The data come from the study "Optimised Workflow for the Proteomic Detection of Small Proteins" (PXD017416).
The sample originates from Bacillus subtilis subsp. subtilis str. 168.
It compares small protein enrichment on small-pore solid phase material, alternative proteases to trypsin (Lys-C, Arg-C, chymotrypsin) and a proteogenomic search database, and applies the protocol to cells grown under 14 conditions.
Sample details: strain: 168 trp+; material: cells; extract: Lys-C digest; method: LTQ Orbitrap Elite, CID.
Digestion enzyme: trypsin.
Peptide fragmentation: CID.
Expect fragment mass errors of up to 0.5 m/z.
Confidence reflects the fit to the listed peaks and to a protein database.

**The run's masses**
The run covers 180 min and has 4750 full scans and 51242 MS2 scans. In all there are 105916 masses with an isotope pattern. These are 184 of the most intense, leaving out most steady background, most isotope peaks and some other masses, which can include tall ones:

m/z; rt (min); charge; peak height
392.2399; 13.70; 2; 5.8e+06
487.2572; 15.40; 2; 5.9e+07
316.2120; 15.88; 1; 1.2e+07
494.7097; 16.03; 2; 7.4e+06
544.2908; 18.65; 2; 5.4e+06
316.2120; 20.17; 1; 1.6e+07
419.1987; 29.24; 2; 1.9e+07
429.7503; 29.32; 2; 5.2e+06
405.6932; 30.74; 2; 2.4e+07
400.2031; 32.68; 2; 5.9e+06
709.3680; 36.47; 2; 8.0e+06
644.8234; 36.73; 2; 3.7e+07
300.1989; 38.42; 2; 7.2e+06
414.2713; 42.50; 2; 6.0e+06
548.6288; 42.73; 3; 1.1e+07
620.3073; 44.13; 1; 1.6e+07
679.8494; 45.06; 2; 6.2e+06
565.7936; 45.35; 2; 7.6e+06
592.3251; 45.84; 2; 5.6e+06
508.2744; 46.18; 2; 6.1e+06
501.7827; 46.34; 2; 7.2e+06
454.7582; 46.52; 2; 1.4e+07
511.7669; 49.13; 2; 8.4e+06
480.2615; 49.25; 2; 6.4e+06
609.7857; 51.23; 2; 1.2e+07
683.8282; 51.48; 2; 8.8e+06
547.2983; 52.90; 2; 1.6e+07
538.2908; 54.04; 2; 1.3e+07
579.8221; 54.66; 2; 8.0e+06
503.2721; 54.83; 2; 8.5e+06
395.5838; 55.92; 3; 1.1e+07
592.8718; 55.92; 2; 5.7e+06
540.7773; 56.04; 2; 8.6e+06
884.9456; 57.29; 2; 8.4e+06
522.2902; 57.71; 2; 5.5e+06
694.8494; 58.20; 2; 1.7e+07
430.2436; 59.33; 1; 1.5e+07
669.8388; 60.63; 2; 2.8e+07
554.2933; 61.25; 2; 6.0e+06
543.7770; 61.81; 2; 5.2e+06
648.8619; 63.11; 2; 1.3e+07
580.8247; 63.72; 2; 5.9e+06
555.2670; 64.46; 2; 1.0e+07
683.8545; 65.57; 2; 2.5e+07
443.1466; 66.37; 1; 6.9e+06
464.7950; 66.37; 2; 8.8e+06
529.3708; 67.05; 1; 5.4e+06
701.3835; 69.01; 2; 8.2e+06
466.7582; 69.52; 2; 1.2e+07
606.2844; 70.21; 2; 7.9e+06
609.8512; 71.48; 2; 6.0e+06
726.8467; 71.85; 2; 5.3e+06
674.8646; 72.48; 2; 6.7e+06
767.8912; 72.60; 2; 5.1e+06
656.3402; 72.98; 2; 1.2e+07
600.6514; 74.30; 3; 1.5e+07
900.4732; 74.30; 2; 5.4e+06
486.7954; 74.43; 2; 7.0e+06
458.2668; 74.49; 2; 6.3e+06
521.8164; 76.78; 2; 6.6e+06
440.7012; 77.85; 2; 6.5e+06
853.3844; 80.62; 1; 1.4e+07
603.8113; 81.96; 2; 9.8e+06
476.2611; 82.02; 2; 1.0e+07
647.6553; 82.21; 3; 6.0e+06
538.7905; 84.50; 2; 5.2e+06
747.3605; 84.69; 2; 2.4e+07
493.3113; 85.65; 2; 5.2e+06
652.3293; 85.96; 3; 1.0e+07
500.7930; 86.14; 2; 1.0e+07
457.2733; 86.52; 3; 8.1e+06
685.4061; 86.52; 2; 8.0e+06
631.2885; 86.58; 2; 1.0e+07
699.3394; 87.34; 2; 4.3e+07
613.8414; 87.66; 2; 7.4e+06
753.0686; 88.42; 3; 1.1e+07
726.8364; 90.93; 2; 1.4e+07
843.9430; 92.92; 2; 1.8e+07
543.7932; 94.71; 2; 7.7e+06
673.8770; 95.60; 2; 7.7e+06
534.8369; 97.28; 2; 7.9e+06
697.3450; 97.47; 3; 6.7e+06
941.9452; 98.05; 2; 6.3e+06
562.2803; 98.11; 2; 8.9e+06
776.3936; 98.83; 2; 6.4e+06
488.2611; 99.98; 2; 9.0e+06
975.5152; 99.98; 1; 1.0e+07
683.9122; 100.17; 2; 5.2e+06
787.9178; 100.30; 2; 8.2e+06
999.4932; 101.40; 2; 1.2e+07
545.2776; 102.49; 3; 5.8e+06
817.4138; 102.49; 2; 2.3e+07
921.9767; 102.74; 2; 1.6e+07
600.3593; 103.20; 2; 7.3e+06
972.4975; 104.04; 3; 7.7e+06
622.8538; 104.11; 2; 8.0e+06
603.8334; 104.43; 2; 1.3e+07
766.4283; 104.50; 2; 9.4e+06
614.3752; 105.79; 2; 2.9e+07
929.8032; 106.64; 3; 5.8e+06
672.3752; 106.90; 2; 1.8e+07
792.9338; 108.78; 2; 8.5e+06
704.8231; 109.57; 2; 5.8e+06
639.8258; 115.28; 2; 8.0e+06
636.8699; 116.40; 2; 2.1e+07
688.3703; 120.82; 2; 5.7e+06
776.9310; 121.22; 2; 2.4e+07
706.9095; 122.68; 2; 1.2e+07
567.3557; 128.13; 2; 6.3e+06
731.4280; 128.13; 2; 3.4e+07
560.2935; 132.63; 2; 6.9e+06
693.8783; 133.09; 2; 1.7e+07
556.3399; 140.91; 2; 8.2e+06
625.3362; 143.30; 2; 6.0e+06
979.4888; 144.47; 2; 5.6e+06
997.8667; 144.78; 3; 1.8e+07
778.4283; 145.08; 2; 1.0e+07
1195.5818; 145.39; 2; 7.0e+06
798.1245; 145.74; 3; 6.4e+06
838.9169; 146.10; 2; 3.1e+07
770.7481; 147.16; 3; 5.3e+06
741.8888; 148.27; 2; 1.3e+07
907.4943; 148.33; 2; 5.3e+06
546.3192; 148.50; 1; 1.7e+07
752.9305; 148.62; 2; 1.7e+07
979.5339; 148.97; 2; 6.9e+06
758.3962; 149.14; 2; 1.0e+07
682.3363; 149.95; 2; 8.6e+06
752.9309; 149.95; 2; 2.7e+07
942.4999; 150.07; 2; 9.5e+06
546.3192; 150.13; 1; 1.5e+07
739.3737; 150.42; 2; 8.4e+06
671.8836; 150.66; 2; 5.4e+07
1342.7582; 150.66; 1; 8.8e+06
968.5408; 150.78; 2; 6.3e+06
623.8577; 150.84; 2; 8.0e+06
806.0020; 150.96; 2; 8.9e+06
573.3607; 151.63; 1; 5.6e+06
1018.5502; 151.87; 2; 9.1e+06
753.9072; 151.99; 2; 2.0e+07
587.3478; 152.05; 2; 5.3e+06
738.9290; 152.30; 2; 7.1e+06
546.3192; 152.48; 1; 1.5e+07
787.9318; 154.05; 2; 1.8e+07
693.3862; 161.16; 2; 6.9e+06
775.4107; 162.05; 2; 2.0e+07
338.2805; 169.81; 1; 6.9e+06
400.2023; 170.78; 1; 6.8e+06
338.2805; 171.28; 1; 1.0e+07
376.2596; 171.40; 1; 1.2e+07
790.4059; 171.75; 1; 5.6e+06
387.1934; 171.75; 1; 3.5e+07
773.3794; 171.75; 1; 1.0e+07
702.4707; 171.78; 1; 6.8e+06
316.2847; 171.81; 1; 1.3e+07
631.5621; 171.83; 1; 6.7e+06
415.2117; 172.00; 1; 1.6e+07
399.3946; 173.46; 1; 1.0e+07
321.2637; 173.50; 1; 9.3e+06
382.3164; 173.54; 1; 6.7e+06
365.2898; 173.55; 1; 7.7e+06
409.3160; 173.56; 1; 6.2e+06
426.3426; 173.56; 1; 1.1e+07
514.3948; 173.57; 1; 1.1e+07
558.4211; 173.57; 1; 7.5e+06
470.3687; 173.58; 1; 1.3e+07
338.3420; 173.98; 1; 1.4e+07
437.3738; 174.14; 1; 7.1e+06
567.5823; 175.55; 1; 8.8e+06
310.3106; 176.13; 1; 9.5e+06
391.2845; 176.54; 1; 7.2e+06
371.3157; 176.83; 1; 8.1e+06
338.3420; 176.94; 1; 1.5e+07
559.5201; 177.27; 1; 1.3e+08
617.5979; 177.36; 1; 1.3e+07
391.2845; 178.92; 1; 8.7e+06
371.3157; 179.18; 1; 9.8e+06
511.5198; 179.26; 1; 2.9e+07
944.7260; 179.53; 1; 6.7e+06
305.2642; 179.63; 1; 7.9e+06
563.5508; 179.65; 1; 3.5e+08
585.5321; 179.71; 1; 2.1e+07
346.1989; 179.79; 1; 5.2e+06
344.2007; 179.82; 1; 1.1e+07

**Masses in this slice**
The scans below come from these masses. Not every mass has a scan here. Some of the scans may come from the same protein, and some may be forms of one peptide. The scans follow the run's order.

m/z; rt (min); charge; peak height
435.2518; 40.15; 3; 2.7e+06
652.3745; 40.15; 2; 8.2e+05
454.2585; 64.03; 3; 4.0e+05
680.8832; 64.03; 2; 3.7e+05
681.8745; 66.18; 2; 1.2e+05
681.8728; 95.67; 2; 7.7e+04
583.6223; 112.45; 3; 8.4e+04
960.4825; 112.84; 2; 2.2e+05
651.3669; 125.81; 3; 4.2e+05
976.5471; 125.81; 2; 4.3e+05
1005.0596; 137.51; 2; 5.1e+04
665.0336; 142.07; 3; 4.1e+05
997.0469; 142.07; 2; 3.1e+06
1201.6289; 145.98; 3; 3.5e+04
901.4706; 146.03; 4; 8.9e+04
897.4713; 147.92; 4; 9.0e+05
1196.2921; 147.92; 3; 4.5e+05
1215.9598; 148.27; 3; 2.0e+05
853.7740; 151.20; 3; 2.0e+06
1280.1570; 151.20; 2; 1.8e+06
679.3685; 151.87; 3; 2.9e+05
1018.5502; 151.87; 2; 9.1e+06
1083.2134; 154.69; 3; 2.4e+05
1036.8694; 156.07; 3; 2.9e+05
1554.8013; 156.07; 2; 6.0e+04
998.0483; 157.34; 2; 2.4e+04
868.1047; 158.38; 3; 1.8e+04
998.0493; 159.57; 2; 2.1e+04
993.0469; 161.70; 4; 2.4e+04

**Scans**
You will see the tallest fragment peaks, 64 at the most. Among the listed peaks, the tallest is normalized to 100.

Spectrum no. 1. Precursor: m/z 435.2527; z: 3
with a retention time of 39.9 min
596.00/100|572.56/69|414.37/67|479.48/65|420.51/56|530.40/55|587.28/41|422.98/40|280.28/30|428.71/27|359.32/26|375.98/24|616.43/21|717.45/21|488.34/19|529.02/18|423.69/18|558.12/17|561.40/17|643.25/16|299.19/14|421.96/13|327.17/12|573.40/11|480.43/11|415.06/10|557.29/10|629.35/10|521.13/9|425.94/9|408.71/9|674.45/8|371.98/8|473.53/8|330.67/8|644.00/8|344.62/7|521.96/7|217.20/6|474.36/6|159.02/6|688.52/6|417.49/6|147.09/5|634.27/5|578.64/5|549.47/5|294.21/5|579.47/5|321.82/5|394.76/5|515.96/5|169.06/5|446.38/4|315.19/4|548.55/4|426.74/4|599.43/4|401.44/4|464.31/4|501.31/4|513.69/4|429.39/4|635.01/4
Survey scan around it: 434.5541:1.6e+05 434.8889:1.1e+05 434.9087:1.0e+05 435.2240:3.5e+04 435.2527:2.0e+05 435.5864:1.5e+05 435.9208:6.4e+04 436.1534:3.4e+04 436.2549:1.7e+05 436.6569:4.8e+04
Matched peaks:
596.00  y10 2+
530.40  y9 2+
587.28  b5
359.32  y3
616.43  y5
717.45  y6
488.34  y4 or b4
408.71  b7 2+ or y7 2+
217.20  a2
688.52  b6
147.09  y1
294.21  b5 2+
Candidate: IMRSVTQEIVK
Est. probability: 99%

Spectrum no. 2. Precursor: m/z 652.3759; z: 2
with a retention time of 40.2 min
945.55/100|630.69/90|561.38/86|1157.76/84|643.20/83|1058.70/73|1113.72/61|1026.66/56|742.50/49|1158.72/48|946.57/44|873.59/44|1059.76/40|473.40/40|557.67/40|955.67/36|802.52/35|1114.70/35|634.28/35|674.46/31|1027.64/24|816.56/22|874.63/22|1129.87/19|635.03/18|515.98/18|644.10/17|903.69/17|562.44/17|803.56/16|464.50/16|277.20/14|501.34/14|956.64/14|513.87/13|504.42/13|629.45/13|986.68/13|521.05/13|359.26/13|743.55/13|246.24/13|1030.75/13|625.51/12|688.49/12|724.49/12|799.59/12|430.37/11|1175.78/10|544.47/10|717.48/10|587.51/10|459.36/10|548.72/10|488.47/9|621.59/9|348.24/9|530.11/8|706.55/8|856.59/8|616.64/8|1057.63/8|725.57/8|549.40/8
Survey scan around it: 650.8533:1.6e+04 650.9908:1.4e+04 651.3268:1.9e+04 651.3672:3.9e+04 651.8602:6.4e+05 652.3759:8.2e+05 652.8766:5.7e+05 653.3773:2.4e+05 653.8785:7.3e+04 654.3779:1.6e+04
Same neutral mass as scan 1, at another charge and at about the same time. Shared peaks include scan 1's b5, b6, y5 and y6.
Matched peaks:
945.55  b8
1157.76  b10
643.20  precursor-H2O 2+
1058.70  b9
1158.72  b10 M+1
946.57  b8 M+1
1059.76  y9
473.40  b8 2+
816.56  y7 or b7
903.69  y8
359.26  y3 or y6 2+
246.24  y2
688.49  b6
799.59  y7-NH3 or b7-NH3
717.48  y6
587.51  b5
488.47  y4 or b4
616.64  y5
Candidate: IMRSVTQEIVK
Est. probability: 99%

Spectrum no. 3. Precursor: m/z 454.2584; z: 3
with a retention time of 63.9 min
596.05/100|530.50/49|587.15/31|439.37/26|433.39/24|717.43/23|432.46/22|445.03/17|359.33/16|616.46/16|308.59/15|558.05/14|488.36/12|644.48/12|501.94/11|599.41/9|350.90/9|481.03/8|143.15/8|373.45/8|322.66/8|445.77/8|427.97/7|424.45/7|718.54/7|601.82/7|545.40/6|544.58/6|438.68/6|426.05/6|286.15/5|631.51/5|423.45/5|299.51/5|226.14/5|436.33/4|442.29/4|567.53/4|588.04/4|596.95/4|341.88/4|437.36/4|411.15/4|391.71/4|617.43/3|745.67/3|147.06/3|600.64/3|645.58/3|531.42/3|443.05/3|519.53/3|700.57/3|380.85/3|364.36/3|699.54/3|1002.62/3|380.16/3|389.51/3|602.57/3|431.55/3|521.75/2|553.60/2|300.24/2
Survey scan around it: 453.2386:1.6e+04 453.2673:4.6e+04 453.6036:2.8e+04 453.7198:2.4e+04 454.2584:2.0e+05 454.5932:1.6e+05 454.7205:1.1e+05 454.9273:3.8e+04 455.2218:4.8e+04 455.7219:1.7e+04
Relative to scan 2, the neutral mass is about 57.02 Da heavier. The peaks in common include that scan's y5 and y6. Shifted by that mass, divided by the ion's charge: scan 2's b5 to 644.48, b8 to 1002.62, b8 2+ to 501.94.
Matched peaks:
596.05  y10 2+
530.50  y9 2+
587.15  y10-H2O 2+
717.43  y6
359.33  y3
616.46  y5
308.59  y5 2+
488.36  y4
644.48  b5
501.94  b8 2+
143.15  a1
373.45  b6 2+
718.54  y6 M+1
545.40  b4
617.43  y5 M+1
645.58  b5 M+1
1002.62  b8
Candidate: (cam)-IMRSVTQEIVK
Est. probability: 85%

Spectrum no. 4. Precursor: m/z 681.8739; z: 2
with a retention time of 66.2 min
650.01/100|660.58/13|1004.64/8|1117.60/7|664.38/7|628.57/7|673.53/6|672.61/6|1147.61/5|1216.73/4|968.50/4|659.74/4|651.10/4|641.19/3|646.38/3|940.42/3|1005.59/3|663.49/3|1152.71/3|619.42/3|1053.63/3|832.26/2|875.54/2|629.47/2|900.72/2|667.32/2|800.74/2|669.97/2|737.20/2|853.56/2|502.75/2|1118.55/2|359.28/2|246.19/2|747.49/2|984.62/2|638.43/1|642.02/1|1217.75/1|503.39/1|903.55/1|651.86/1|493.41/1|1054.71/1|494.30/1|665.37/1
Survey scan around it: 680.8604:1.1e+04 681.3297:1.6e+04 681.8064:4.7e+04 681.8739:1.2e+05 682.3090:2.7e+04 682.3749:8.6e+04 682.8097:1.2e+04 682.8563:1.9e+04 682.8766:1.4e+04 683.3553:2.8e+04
Relative to scan 2, this peptide measures about 59.00 Da heavier. Shifted by that mass: scan 2's b5 to 646.38, b6 to 747.49, b8 to 1004.64, b9 to 1117.60, b10 to 1216.73.
Matched peaks:
1004.64  b8
1117.60  b9
1216.73  b10
646.38  b5
1005.59  b8 M+1
875.54  b7
1118.55  b9 M+1
747.49  b6
1217.75  b10 M+1
Candidate: (carb)-IM(ox)RSVTQEIVK
Est. probability: 85%

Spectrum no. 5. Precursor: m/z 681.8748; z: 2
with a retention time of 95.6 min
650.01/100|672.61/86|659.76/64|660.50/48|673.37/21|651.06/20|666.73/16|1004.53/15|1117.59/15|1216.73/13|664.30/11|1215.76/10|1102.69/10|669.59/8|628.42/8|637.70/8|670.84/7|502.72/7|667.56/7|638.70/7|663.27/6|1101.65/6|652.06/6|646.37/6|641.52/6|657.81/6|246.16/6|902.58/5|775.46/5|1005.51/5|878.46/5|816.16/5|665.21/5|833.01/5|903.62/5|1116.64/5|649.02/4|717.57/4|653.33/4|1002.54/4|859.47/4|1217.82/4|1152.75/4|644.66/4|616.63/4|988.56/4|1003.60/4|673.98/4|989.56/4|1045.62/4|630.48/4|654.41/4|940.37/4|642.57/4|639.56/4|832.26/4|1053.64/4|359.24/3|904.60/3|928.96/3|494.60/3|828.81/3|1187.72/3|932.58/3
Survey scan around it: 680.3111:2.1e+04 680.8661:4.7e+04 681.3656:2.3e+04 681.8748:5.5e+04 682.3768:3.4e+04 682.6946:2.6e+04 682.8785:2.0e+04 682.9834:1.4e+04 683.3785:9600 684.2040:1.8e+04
The same precursor as scan 4, but 29 min later. Shared peaks include scan 4's b5, b8, b9 and b10.
Matched peaks:
672.61  precursor-H2O 2+
1004.53  b8
1117.59  b9
1216.73  b10
628.42  b5-H2O
646.37  b5
246.16  y2
1005.51  b8 M+1
717.57  y6
1217.82  b10 M+1
Candidate: (carb)-IM(ox)RSVTQEIVK
Est. probability: 70%

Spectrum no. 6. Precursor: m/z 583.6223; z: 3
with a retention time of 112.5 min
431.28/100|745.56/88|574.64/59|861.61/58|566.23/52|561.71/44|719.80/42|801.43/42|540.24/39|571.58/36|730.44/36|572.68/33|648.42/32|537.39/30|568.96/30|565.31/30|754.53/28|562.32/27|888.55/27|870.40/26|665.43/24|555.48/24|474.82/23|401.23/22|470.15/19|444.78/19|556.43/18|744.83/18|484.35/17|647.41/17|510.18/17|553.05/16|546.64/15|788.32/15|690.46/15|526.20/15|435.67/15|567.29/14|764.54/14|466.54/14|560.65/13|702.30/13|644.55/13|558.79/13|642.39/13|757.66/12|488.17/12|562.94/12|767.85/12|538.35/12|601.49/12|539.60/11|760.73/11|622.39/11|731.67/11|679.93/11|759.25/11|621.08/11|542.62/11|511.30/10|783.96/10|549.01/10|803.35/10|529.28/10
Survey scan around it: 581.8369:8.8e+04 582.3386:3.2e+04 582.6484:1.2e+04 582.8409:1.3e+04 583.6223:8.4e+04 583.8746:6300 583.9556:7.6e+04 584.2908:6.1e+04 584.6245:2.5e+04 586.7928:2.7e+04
Matched peaks:
431.28  y8 2+
861.61  y8
801.43  b7
730.44  b6
537.39  y5
754.53  y14 2+
888.55  b8
665.43  y6
474.82  y9 2+
444.78  b8 2+
647.41  y6-H2O
764.54  y7
538.35  y5 M+1
601.49  b5
Candidate: (cam)-ALDMLEASPVQGFDAK
Est. probability: 65%

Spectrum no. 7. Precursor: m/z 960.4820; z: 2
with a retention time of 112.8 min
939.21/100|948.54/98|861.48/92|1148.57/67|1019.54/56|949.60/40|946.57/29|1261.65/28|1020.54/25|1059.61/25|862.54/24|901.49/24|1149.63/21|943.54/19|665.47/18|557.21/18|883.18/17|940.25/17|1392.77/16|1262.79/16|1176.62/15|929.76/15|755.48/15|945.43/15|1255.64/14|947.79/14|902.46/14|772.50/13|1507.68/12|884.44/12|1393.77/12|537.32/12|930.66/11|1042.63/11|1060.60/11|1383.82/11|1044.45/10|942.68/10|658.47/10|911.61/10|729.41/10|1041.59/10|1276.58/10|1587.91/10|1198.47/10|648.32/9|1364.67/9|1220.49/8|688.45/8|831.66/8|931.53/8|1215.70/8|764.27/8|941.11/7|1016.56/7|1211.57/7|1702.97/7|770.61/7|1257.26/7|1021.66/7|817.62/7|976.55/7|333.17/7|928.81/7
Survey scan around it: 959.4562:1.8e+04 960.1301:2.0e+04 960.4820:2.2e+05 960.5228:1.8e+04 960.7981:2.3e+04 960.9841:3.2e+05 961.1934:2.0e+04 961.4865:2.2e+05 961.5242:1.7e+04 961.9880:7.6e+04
Matched peaks:
948.54  y9
861.48  y8
1148.57  y11
1019.54  y10
949.60  y9 M+1
1261.65  y12
1020.54  y10 M+1
1059.61  b10
862.54  y8 M+1
901.49  b8
1149.63  y11 M+1
665.47  y6
1392.77  y13
1262.79  y12 M+1
755.48  b7-NH3
1255.64  b12
902.46  b8 M+1
772.50  b7
1507.68  y14
884.44  b8-NH3
1393.77  y13 M+1
537.32  y5
1060.60  b10 M+1
1383.82  b13
1041.59  b10-H2O
1587.91  b15
648.32  y6-NH3
764.27  y7
1702.97  b16
333.17  y3
Candidate: (carb)-GKALDMLEASPVQGFDAK
Est. probability: 45%
Next best: GK(carb)ALDMLEASPVQGFDAK - 35%

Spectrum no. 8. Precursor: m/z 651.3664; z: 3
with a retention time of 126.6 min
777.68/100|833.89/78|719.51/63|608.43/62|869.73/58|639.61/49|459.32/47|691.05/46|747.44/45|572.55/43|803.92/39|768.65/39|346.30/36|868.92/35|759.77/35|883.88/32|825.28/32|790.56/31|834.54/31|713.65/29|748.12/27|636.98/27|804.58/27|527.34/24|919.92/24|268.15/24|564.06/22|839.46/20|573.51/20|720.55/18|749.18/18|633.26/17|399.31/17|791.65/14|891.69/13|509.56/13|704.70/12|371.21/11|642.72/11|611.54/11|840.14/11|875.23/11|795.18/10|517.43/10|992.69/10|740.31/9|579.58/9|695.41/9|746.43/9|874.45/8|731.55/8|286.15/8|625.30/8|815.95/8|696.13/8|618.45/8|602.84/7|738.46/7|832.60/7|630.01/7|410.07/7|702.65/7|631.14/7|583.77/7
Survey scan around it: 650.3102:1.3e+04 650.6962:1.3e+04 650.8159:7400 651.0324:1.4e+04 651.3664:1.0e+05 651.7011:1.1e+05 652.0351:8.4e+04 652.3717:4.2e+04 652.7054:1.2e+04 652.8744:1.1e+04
Matched peaks:
777.68  y16 2+
833.89  y17 2+
719.51  y6
608.43  b14-H2O 2+
459.32  y4
691.05  b15 2+
747.44  b16 2+
572.55  y5
803.92  b17 2+
346.30  y3
883.88  y18 2+
790.56  y7
713.65  y14 2+
527.34  b6
268.15  b3-H2O
839.46  b18 2+
573.51  y5 M+1
720.55  y6 M+1
399.31  b4
791.65  y7 M+1
891.69  y8
611.54  y12 2+
795.18  b17-H2O 2+
992.69  y9
731.55  b8
286.15  b3
738.46  b16-H2O 2+
832.60  b9
Candidate: VSVIGAGFTGATTAFLIAQK
Est. probability: 99%

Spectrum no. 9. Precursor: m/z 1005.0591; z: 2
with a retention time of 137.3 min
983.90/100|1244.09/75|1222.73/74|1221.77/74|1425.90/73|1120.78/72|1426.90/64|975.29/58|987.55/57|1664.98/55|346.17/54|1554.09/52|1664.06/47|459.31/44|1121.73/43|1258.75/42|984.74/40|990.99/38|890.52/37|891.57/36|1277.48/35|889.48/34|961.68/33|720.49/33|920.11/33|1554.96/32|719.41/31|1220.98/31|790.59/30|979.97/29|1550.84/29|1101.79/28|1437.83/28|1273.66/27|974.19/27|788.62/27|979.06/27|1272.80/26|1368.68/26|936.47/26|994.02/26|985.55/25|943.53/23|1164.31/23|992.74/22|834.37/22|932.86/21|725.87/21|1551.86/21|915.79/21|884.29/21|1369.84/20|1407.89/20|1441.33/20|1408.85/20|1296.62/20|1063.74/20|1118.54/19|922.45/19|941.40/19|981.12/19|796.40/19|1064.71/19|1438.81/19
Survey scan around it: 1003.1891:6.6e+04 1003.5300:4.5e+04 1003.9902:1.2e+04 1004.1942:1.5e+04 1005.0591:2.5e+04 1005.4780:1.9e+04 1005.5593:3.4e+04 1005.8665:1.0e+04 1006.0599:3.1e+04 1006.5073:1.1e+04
Against scan 8, the neutral mass is about 57.03 Da heavier. The peaks in common include scan 8's y3, y4, y6, y7, y9 and y17 2+. Moved by the same mass: that scan's b8 to 788.62, b9 to 889.48.
Matched peaks:
1221.77  y12
1425.90  y14
1120.78  y11
1426.90  y14 M+1
1664.98  b17 M+1
346.17  y3
1554.09  y16
1664.06  b17
459.31  y4
1121.73  y11 M+1
889.48  b9
1554.96  y16 M+1
719.41  y6
790.59  y7
1550.84  b16
1437.83  b15
788.62  b8
1272.80  b14-H2O
1368.68  y13
992.74  y9
834.37  y17 2+
1551.86  b16 M+1
1369.84  y13 M+1
1407.89  y14-H2O
1408.85  y14-H2O M+1
1063.74  y10
1118.54  b12
1438.81  b15 M+1
Candidate: (cam)-VSVIGAGFTGATTAFLIAQK
Est. probability: 65%

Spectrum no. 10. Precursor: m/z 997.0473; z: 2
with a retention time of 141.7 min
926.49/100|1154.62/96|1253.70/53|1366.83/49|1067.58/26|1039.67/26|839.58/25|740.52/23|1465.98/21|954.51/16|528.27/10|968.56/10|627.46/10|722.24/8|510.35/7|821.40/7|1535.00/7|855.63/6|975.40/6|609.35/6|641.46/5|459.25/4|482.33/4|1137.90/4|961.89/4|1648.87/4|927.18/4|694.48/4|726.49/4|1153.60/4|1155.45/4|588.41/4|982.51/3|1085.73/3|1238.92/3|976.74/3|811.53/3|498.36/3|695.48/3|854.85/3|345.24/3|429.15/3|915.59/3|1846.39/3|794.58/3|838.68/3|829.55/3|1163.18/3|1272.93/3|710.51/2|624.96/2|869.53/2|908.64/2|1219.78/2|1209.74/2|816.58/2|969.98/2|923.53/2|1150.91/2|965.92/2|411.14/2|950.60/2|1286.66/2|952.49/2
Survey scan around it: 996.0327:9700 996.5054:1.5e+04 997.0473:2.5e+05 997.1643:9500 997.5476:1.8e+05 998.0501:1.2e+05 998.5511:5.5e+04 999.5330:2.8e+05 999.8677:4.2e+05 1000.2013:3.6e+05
Matched peaks:
926.49  y8
1154.62  y10
1253.70  y11
1366.83  y12
1067.58  b10
1039.67  y9
839.58  b8
740.52  b7
1465.98  y13
954.51  b9
528.27  b5
627.46  b6
510.35  b5-H2O
821.40  b8-H2O
1535.00  b14
609.35  b6-H2O
459.25  y4
1648.87  b15
1155.45  y10 M+1
588.41  y5
345.24  y3
429.15  b4
829.55  y7
908.64  y8-H2O
411.14  b4-H2O
Candidate: ELADVVLVDIPQLENPTK
Est. probability: 99%

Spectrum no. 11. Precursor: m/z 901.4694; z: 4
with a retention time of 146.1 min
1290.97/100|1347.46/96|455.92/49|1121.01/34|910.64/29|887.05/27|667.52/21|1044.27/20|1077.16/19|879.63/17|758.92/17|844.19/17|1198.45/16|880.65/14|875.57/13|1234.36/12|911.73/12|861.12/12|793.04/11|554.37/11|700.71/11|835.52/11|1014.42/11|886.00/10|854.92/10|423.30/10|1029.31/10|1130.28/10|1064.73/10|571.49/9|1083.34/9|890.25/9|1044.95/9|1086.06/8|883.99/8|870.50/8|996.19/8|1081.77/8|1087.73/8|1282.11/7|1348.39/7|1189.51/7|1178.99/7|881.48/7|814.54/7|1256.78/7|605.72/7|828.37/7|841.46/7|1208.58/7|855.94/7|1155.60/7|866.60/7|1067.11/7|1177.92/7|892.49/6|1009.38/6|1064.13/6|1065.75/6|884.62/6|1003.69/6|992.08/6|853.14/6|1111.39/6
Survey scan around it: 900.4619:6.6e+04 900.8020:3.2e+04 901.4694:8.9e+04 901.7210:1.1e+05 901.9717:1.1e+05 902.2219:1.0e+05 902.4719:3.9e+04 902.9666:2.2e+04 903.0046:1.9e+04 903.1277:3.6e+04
Matched peaks:
1290.97  b25 2+
1347.46  b26 2+
455.92  y8 2+
1121.01  b32 3+
910.64  y8
1044.27  y19 2+
758.92  b15 2+
1198.45  b22 2+
911.73  y8 M+1
861.12  b25 3+
554.37  y5-NH3
854.92  b17-H2O 2+ or b25-H2O 3+
1130.28  y32 3+
571.49  y5
828.37  b9-H2O
1208.58  y12
1155.60  b12
1064.13  b20-H2O 2+
Candidate: DVTGFVLGGHGDDM(ox)VPLVRYSYAGGIPLETLIPK
Est. probability: 90%

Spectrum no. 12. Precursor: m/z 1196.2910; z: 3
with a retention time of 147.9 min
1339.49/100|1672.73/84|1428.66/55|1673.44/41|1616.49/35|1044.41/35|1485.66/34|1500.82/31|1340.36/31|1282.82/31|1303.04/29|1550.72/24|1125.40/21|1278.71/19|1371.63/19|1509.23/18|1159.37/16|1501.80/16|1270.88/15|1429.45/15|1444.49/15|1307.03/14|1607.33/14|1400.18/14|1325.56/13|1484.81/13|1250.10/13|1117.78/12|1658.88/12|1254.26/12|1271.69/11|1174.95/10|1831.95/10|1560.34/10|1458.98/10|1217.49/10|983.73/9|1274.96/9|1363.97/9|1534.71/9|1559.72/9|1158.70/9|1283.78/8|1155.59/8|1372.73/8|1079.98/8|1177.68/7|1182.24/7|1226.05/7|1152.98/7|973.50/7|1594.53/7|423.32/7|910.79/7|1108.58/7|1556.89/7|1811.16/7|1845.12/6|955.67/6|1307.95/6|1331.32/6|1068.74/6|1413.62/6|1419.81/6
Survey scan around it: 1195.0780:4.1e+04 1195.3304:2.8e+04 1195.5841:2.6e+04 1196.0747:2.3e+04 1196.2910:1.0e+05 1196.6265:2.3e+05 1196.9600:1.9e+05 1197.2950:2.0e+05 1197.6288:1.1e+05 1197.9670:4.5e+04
Compared with scan 11, the neutral mass is about 16.00 Da lighter. Shared peaks include scan 11's b12, y8 and y19 2+. Shifted by that mass, divided by the ion's charge: that scan's b25 2+ to 1282.82, b26 2+ to 1339.49, y32 3+ to 1125.40.
Matched peaks:
1339.49  b26 2+
1672.73  b32 2+
1428.66  y27 2+
1044.41  y19 2+
1500.82  b15
1282.82  b25 2+
1303.04  y24 2+
1550.72  b30-H2O 2+ or b30-NH3 2+
1125.40  y32 3+
1371.63  y25 2+
1509.23  b29 2+
1159.37  y21 2+
1501.80  b15 M+1
1270.88  b13
1444.49  b28 2+
1400.18  y26 2+
1484.81  y28 2+
1254.26  b24 2+
1271.69  b13 M+1
1458.98  y14
983.73  b19 2+ or b10
1534.71  y29 2+
1559.72  b30 2+
1155.59  b12
1226.05  b23 2+
910.79  y8
1108.58  b21 2+
955.67  a10
Candidate: DVTGFVLGGHGDDMVPLVRYSYAGGIPLETLIPK
Est. probability: 99%

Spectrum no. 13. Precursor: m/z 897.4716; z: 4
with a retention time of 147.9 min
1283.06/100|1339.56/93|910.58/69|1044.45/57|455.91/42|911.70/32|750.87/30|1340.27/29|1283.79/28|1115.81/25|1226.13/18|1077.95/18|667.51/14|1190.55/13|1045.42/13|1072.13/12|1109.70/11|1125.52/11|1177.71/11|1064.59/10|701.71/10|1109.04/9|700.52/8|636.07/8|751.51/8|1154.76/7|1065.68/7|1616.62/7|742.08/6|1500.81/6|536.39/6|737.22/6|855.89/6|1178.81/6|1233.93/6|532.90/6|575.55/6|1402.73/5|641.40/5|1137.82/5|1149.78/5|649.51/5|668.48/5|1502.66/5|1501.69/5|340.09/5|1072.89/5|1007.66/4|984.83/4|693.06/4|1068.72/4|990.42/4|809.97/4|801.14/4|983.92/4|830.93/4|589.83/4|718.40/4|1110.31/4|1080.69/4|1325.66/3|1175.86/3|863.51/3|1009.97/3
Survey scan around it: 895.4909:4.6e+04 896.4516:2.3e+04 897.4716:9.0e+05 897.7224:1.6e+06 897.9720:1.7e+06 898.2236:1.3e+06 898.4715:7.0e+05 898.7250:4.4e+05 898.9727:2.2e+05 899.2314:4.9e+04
Same neutral mass as scan 12, in a different charge state and at about the same time. The peaks in common include that scan's b15, b21 2+, b25 2+, b26 2+, y8 and y19 2+.
Matched peaks:
1283.06  b25 2+
1339.56  b26 2+
910.58  y8
1044.45  y19 2+
455.91  y8 2+
911.70  y8 M+1
750.87  b15 2+
1077.95  b31 3+
1190.55  b22 2+ or y12-H2O
701.71  b14 2+
1109.04  b21 2+
700.52  y6
1500.81  b15
855.89  b17 2+
1137.82  y11
1501.69  b15 M+1
1080.69  y10
Candidate: DVTGFVLGGHGDDMVPLVRYSYAGGIPLETLIPK
Est. probability: 90%

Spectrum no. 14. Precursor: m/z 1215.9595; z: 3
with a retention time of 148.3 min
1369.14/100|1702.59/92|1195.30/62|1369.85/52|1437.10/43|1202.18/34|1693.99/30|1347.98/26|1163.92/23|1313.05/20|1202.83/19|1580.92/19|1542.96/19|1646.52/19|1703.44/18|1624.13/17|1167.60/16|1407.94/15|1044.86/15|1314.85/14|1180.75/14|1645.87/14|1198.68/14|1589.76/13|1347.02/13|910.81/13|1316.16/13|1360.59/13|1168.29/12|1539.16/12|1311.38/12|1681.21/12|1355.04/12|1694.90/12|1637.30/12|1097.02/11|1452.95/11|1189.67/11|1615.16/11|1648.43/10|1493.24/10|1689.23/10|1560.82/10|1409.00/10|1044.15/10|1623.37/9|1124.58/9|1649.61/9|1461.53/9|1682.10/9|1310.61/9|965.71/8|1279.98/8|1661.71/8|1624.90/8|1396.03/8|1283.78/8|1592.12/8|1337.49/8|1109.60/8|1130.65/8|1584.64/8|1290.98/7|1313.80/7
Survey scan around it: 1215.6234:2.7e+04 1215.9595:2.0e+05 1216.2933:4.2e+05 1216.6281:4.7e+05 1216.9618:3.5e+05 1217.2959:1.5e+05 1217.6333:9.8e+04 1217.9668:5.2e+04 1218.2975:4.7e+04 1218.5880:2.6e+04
Matched peaks: no assignments
Candidate: unidentified

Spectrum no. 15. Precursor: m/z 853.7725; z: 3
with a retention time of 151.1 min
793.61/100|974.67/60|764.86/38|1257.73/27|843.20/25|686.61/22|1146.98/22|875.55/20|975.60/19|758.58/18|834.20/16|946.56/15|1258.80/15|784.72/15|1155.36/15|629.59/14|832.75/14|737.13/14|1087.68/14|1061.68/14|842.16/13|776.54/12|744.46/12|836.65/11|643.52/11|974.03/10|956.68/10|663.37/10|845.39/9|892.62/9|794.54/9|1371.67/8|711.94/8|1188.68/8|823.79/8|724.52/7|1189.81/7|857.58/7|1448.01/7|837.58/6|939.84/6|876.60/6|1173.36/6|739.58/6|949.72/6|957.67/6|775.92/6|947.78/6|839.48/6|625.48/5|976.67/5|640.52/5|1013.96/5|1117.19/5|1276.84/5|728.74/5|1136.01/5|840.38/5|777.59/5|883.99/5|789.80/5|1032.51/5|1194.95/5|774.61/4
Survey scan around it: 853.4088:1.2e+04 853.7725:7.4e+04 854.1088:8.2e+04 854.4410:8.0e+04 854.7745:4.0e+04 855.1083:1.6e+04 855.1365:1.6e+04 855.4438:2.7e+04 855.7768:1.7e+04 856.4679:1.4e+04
Matched peaks:
793.61  y14 2+
974.67  b9
1257.73  y11
843.20  y15 2+ or b16 2+
686.61  y12 2+
875.55  y7 or b8
975.60  b9 M+1
758.58  b7-H2O
834.20  b16-H2O 2+ or y15-H2O 2+
946.56  y8
1258.80  y11 M+1
1155.36  y21 2+
629.59  y11 2+
737.13  y13 2+
1087.68  b10
1061.68  y9
776.54  b7
744.46  y6
643.52  y5
956.68  b9-H2O
663.37  b6
892.62  y16 2+
1371.67  y12
1188.68  b11
957.67  b9-H2O M+1
625.48  y5-H2O
777.59  b7 M+1
Candidate: YSPDSIIVVLTNPVDAMTYAVYK
Est. probability: 99%

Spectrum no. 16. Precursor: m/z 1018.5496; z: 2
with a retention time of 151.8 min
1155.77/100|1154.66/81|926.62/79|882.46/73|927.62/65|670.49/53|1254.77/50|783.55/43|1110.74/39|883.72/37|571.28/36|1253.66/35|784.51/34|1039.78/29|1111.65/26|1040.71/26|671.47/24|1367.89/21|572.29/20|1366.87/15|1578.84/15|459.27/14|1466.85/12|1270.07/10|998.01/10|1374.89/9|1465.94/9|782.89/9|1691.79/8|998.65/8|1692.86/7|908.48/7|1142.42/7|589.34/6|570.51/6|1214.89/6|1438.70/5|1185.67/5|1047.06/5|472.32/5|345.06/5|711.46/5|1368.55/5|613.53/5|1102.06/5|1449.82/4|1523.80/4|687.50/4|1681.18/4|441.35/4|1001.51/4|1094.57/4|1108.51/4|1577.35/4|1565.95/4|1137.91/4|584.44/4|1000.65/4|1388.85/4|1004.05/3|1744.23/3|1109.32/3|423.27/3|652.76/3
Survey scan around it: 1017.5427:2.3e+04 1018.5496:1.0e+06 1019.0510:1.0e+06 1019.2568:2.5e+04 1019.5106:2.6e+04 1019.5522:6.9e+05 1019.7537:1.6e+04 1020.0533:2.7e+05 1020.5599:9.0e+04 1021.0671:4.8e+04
Compared with scan 10, this peptide measures about 43.00 Da heavier. Recurring here: that scan's y4, y8, y9, y10, y11, y12 and y13. Moved by the same mass: scan 10's b4 to 472.32, b5 to 571.28, b6 to 670.49, b7 to 783.55, b8 to 882.46.
Matched peaks:
1154.66  y10
926.62  y8
882.46  b8
670.49  b6
783.55  b7
1110.74  b10
571.28  b5
1253.66  y11
1039.78  y9
1111.65  b10 M+1
671.47  b6 M+1
1366.87  y12
459.27  y4
1465.94  y13
782.89  y14 2+
1691.79  b15
1692.86  b15 M+1
908.48  y8-H2O
570.51  y5-H2O
472.32  b4
441.35  y4-H2O
Candidate: (carb)-ELADVVLVDIPQLENPTK
Est. probability: 90%

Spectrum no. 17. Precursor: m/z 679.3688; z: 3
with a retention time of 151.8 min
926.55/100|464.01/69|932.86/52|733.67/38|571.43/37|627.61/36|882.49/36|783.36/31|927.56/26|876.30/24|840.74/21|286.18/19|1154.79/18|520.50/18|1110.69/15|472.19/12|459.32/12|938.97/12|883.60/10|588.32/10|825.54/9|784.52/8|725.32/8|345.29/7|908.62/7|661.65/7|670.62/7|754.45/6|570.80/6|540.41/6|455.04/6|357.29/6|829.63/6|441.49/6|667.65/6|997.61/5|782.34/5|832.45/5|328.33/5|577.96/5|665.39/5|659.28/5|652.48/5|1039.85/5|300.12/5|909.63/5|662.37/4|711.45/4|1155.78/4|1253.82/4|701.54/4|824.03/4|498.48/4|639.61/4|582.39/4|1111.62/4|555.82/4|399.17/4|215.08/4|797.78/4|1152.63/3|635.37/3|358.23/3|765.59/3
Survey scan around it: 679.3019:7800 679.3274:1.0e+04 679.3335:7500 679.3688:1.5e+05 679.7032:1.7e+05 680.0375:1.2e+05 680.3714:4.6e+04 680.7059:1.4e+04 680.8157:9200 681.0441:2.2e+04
Same neutral mass as scan 16, at another charge and at about the same time. Recurring here: scan 16's b4, b5, b8, b10, y4, y8, y10 and y11.
Matched peaks:
926.55  y8
464.01  y8 2+
932.86  y17 2+
733.67  y13 2+
571.43  b5
627.61  y11 2+
882.49  b8
783.36  y14 2+ or b7
927.56  y8 M+1
876.30  y16 2+
840.74  y15 2+
286.18  b2
1154.79  y10
520.50  y9 2+
1110.69  b10
472.19  b4
459.32  y4
883.60  b8 M+1
588.32  y5
345.29  y3
908.62  y8-H2O
357.29  b3
829.63  y7
997.61  b9
328.33  y3-NH3
577.96  y10 2+
652.48  b6-H2O
909.63  y8-H2O M+1
1155.78  y10 M+1
1253.82  y11
701.54  y6
1111.62  b10 M+1
555.82  b10 2+
Candidate: (carb)-ELADVVLVDIPQLENPTK
Est. probability: 90%

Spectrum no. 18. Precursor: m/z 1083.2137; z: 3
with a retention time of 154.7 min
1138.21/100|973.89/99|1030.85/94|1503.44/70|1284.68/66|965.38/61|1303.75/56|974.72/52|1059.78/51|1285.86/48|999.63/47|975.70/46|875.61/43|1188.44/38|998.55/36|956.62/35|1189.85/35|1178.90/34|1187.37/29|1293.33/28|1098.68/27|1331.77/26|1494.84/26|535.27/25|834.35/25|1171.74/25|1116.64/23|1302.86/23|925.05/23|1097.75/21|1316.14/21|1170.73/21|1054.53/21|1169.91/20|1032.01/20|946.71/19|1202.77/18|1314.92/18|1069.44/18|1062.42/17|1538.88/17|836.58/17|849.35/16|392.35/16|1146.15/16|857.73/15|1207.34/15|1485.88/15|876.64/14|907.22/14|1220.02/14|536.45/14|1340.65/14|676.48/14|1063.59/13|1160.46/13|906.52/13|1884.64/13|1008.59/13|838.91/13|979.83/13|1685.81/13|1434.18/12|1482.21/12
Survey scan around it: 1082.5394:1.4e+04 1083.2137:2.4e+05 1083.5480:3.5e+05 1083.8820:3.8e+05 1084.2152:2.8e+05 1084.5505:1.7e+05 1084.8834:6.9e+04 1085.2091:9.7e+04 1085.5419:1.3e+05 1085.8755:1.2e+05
Matched peaks:
973.89  y17 2+
1030.85  y18 2+
875.61  b8 or y15 2+
998.55  y8
956.62  b9-H2O
1187.37  y21 2+
1331.77  y11
535.27  y5
1116.64  b21-H2O 2+
1302.86  b12
925.05  y16 2+
1097.75  y9
1170.73  b11-H2O
1207.34  b22 2+
Candidate: YSPDSIIVVLTNPVDAMTYAVYK(carb)ESGFPK
Est. probability: 35%

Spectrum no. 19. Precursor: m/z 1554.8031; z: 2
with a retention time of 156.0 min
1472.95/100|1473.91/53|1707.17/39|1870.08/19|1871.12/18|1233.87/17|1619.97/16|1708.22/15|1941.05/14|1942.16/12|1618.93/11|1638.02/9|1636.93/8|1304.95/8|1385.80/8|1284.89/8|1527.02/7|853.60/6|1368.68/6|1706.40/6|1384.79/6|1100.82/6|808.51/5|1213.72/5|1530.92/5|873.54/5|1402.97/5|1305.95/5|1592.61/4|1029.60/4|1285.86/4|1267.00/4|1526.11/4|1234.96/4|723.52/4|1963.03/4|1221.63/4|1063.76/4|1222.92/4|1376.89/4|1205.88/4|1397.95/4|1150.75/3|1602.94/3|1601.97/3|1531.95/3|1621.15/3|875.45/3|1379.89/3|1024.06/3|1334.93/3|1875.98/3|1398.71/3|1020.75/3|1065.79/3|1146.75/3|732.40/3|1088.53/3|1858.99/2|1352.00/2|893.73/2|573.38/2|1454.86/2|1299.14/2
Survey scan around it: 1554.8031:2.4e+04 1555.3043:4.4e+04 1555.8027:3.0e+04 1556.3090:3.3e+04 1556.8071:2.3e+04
Matched peaks:
1472.95  y14
1473.91  y14 M+1
1707.17  y16
1870.08  y17
1871.12  y17 M+1
1233.87  y11
1619.97  b17-NH3
1708.22  y16 M+1
1941.05  y18
1942.16  y18 M+1
1618.93  b17-H2O
1638.02  b17 M+1
1636.93  b17
1304.95  y12
1385.80  b15-NH3
853.60  b9
1384.79  b15-H2O
1402.97  b15
1305.95  y12 M+1
1234.96  y11 M+1
723.52  b8-NH3
1963.03  b21
1063.76  b12-H2O
1150.75  b13-H2O
1621.15  b17-NH3 M+1
1875.98  b20
1146.75  y10
1858.99  b20-NH3
893.73  b10-NH3
573.38  y5
1454.86  y14-H2O
Candidate: GGGEIVNLLGNGSAYYAPAASLTEMVEAILK
Est. probability: 90%

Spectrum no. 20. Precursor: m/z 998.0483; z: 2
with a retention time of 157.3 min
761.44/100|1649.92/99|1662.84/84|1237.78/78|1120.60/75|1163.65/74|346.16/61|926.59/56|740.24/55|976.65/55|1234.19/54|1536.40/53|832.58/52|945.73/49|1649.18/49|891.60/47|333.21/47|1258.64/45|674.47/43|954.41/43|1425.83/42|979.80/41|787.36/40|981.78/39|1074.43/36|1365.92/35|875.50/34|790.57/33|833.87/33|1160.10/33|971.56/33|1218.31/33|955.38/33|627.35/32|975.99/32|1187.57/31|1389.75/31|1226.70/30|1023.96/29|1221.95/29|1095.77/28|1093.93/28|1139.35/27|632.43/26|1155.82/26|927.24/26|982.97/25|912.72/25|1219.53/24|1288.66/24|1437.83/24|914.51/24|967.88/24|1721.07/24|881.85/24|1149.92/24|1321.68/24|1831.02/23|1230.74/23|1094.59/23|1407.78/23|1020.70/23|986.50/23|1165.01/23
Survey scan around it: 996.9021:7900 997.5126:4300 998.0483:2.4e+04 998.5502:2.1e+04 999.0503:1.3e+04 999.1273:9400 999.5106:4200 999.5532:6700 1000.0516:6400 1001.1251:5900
Relative to scan 8, the neutral mass is about 43.00 Da heavier. The peaks in common include that scan's y3, y7, y8 and y17 2+. Moved by the same mass: scan 8's b9 to 875.50.
Matched peaks:
1649.92  b17
1120.60  y11
346.16  y3
891.60  y8
1258.64  b14-H2O
1425.83  y14
875.50  b9
790.57  y7
833.87  y17 2+
627.35  b7
1187.57  b13-H2O
1221.95  y12
927.24  y19 2+
914.51  b10-H2O
1721.07  b18
1831.02  b19-H2O
1407.78  y14-H2O
Candidate: (carb)-VSVIGAGFTGATTAFLIAQK
Est. probability: 90%

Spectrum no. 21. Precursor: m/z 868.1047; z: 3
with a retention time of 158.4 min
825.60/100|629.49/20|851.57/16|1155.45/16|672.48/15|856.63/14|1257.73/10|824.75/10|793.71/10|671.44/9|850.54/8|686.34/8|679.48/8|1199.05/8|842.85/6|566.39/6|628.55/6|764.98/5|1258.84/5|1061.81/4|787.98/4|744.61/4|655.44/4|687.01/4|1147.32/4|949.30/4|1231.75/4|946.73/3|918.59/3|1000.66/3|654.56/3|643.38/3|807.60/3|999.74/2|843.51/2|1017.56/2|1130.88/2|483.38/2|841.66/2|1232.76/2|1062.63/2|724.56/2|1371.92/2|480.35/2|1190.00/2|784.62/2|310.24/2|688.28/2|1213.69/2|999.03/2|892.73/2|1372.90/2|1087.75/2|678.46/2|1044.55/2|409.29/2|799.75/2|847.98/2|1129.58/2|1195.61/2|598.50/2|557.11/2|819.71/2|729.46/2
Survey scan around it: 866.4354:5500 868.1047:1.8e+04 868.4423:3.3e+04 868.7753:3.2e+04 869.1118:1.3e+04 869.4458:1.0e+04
Compared with scan 15, the neutral mass is about 43.00 Da heavier. Shared peaks include that scan's y5, y6, y8, y9, y11, y11 2+, y14 2+ and y21 2+. Moved by the same mass: scan 15's b9 to 1017.56, b10 to 1130.88, b11 to 1231.75.
Matched peaks:
629.49  y11 2+
1155.45  y21 2+
1257.73  y11
793.71  y14 2+
1199.05  y22 2+
1258.84  y11 M+1
1061.81  y9
744.61  y6
1147.32  b21 2+
949.30  y17 2+
1231.75  b11
946.73  y8
918.59  b8
643.38  y5
999.74  b9-H2O
1017.56  b9
1130.88  b10
1232.76  b11 M+1
1062.63  y9 M+1
Candidate: (carb)-YSPDSIIVVLTNPVDAMTYAVYK
Est. probability: 85%

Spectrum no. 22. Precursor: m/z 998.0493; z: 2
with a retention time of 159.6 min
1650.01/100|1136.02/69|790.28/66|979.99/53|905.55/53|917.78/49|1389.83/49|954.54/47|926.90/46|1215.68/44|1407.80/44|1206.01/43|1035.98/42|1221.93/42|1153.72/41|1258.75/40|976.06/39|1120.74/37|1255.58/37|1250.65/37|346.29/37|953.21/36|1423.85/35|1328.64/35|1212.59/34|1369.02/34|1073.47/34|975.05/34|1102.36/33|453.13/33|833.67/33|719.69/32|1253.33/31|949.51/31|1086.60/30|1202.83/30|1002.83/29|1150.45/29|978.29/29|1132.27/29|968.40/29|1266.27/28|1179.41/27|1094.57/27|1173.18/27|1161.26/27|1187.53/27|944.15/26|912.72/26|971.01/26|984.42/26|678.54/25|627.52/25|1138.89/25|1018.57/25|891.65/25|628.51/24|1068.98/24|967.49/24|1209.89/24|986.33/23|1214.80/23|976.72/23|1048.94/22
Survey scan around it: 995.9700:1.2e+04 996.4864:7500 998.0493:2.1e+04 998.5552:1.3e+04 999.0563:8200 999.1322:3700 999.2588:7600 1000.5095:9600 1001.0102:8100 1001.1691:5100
The same precursor as scan 20, but 2 min later. Shared peaks include that scan's b7, b17, y3, y8, y11 and y12.
Matched peaks:
1650.01  b17
1221.93  y12
1258.75  b14-H2O
1120.74  y11
346.29  y3
1423.85  b15
1369.02  y13
719.69  y6
1086.60  b12-H2O
627.52  b7
891.65  y8
Candidate: (carb)-VSVIGAGFTGATTAFLIAQK
Est. probability: 90%

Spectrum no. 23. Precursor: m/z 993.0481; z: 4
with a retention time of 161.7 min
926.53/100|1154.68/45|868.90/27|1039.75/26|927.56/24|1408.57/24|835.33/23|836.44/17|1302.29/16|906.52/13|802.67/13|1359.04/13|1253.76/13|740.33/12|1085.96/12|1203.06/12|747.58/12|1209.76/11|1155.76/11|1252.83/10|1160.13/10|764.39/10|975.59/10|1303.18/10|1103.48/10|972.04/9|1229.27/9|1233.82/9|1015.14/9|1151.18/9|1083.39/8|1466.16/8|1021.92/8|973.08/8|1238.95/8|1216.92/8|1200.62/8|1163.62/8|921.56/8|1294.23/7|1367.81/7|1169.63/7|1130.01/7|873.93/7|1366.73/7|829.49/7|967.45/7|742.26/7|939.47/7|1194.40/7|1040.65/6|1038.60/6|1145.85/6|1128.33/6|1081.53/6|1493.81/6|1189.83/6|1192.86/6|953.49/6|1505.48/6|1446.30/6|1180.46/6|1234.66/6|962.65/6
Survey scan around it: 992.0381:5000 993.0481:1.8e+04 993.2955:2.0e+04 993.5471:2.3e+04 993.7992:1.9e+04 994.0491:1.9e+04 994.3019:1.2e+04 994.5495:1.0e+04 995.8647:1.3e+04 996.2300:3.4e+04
Matched peaks:
926.53  y8
1154.68  y10
1039.75  y9
927.56  y8 M+1
1408.57  b28 2+
1302.29  b26 2+
1359.04  b27 2+
1253.76  y11
1203.06  b24 2+
1155.76  y10 M+1
1252.83  b25 2+
1233.82  b14
1466.16  b29 2+
1238.95  y22 2+
1367.81  y12 M+1
1366.73  y12
829.49  y7
1040.65  y9 M+1
1145.85  b23 2+
1493.81  b16
1505.48  y27 2+
1234.66  b14 M+1
Candidate: VSVIGAGFTGATTAFLIAQK(carb)ELADVVLVDIPQLENPTK
Est. probability: 25%

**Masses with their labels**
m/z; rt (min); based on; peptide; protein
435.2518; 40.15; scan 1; IMRSVTQEIVK; mdh
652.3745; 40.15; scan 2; IMRSVTQEIVK; mdh
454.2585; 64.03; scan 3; (cam)-IMRSVTQEIVK; mdh
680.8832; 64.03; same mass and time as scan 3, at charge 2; (cam)-IMRSVTQEIVK; mdh
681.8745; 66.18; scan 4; (carb)-IM(ox)RSVTQEIVK; mdh
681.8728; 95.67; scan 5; (carb)-IM(ox)RSVTQEIVK (uncertain); mdh, if the peptide is right
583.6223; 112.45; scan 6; (cam)-ALDMLEASPVQGFDAK (uncertain); mdh, if the peptide is right
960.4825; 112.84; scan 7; (carb)-GKALDMLEASPVQGFDAK (only a guess); mdh, if the peptide is right
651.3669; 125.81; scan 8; VSVIGAGFTGATTAFLIAQK; mdh
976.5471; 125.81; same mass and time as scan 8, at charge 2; VSVIGAGFTGATTAFLIAQK; mdh
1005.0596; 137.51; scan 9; (cam)-VSVIGAGFTGATTAFLIAQK (uncertain); mdh, if the peptide is right
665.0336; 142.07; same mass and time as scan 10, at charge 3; ELADVVLVDIPQLENPTK; mdh
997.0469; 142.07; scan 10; ELADVVLVDIPQLENPTK; mdh
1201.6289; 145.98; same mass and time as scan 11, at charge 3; DVTGFVLGGHGDDM(ox)VPLVRYSYAGGIPLETLIPK; mdh
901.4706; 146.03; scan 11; DVTGFVLGGHGDDM(ox)VPLVRYSYAGGIPLETLIPK; mdh
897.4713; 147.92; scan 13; DVTGFVLGGHGDDMVPLVRYSYAGGIPLETLIPK; mdh
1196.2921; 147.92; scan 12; DVTGFVLGGHGDDMVPLVRYSYAGGIPLETLIPK; mdh
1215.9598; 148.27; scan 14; unlabelled; -
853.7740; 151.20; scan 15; YSPDSIIVVLTNPVDAMTYAVYK; mdh
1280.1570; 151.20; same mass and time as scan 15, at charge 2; YSPDSIIVVLTNPVDAMTYAVYK; mdh
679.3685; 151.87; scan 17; (carb)-ELADVVLVDIPQLENPTK; mdh
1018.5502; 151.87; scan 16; (carb)-ELADVVLVDIPQLENPTK; mdh
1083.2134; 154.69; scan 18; YSPDSIIVVLTNPVDAMTYAVYK(carb)ESGFPK (only a guess); mdh, if the peptide is right
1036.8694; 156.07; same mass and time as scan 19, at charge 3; GGGEIVNLLGNGSAYYAPAASLTEMVEAILK; mdh
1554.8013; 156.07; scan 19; GGGEIVNLLGNGSAYYAPAASLTEMVEAILK; mdh
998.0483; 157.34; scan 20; (carb)-VSVIGAGFTGATTAFLIAQK; mdh
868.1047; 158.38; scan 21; (carb)-YSPDSIIVVLTNPVDAMTYAVYK; mdh
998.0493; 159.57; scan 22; (carb)-VSVIGAGFTGATTAFLIAQK; mdh
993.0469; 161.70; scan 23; VSVIGAGFTGATTAFLIAQK(carb)ELADVVLVDIPQLENPTK (only a guess); mdh, if the peptide is right

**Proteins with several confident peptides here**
- Scans 1, 2, 3, 4, 8, 10, 11, 12, 13, 15, 16, 17, 19, 20, 21 and 22: 6 peptides of Malate dehydrogenase (mdh, P49814). These scans cover residues 8-45, 103-136, 171-204 and 217-247 of its 312 residues. Scans 5, 6, 7, 9, 18 and 23 may belong here too.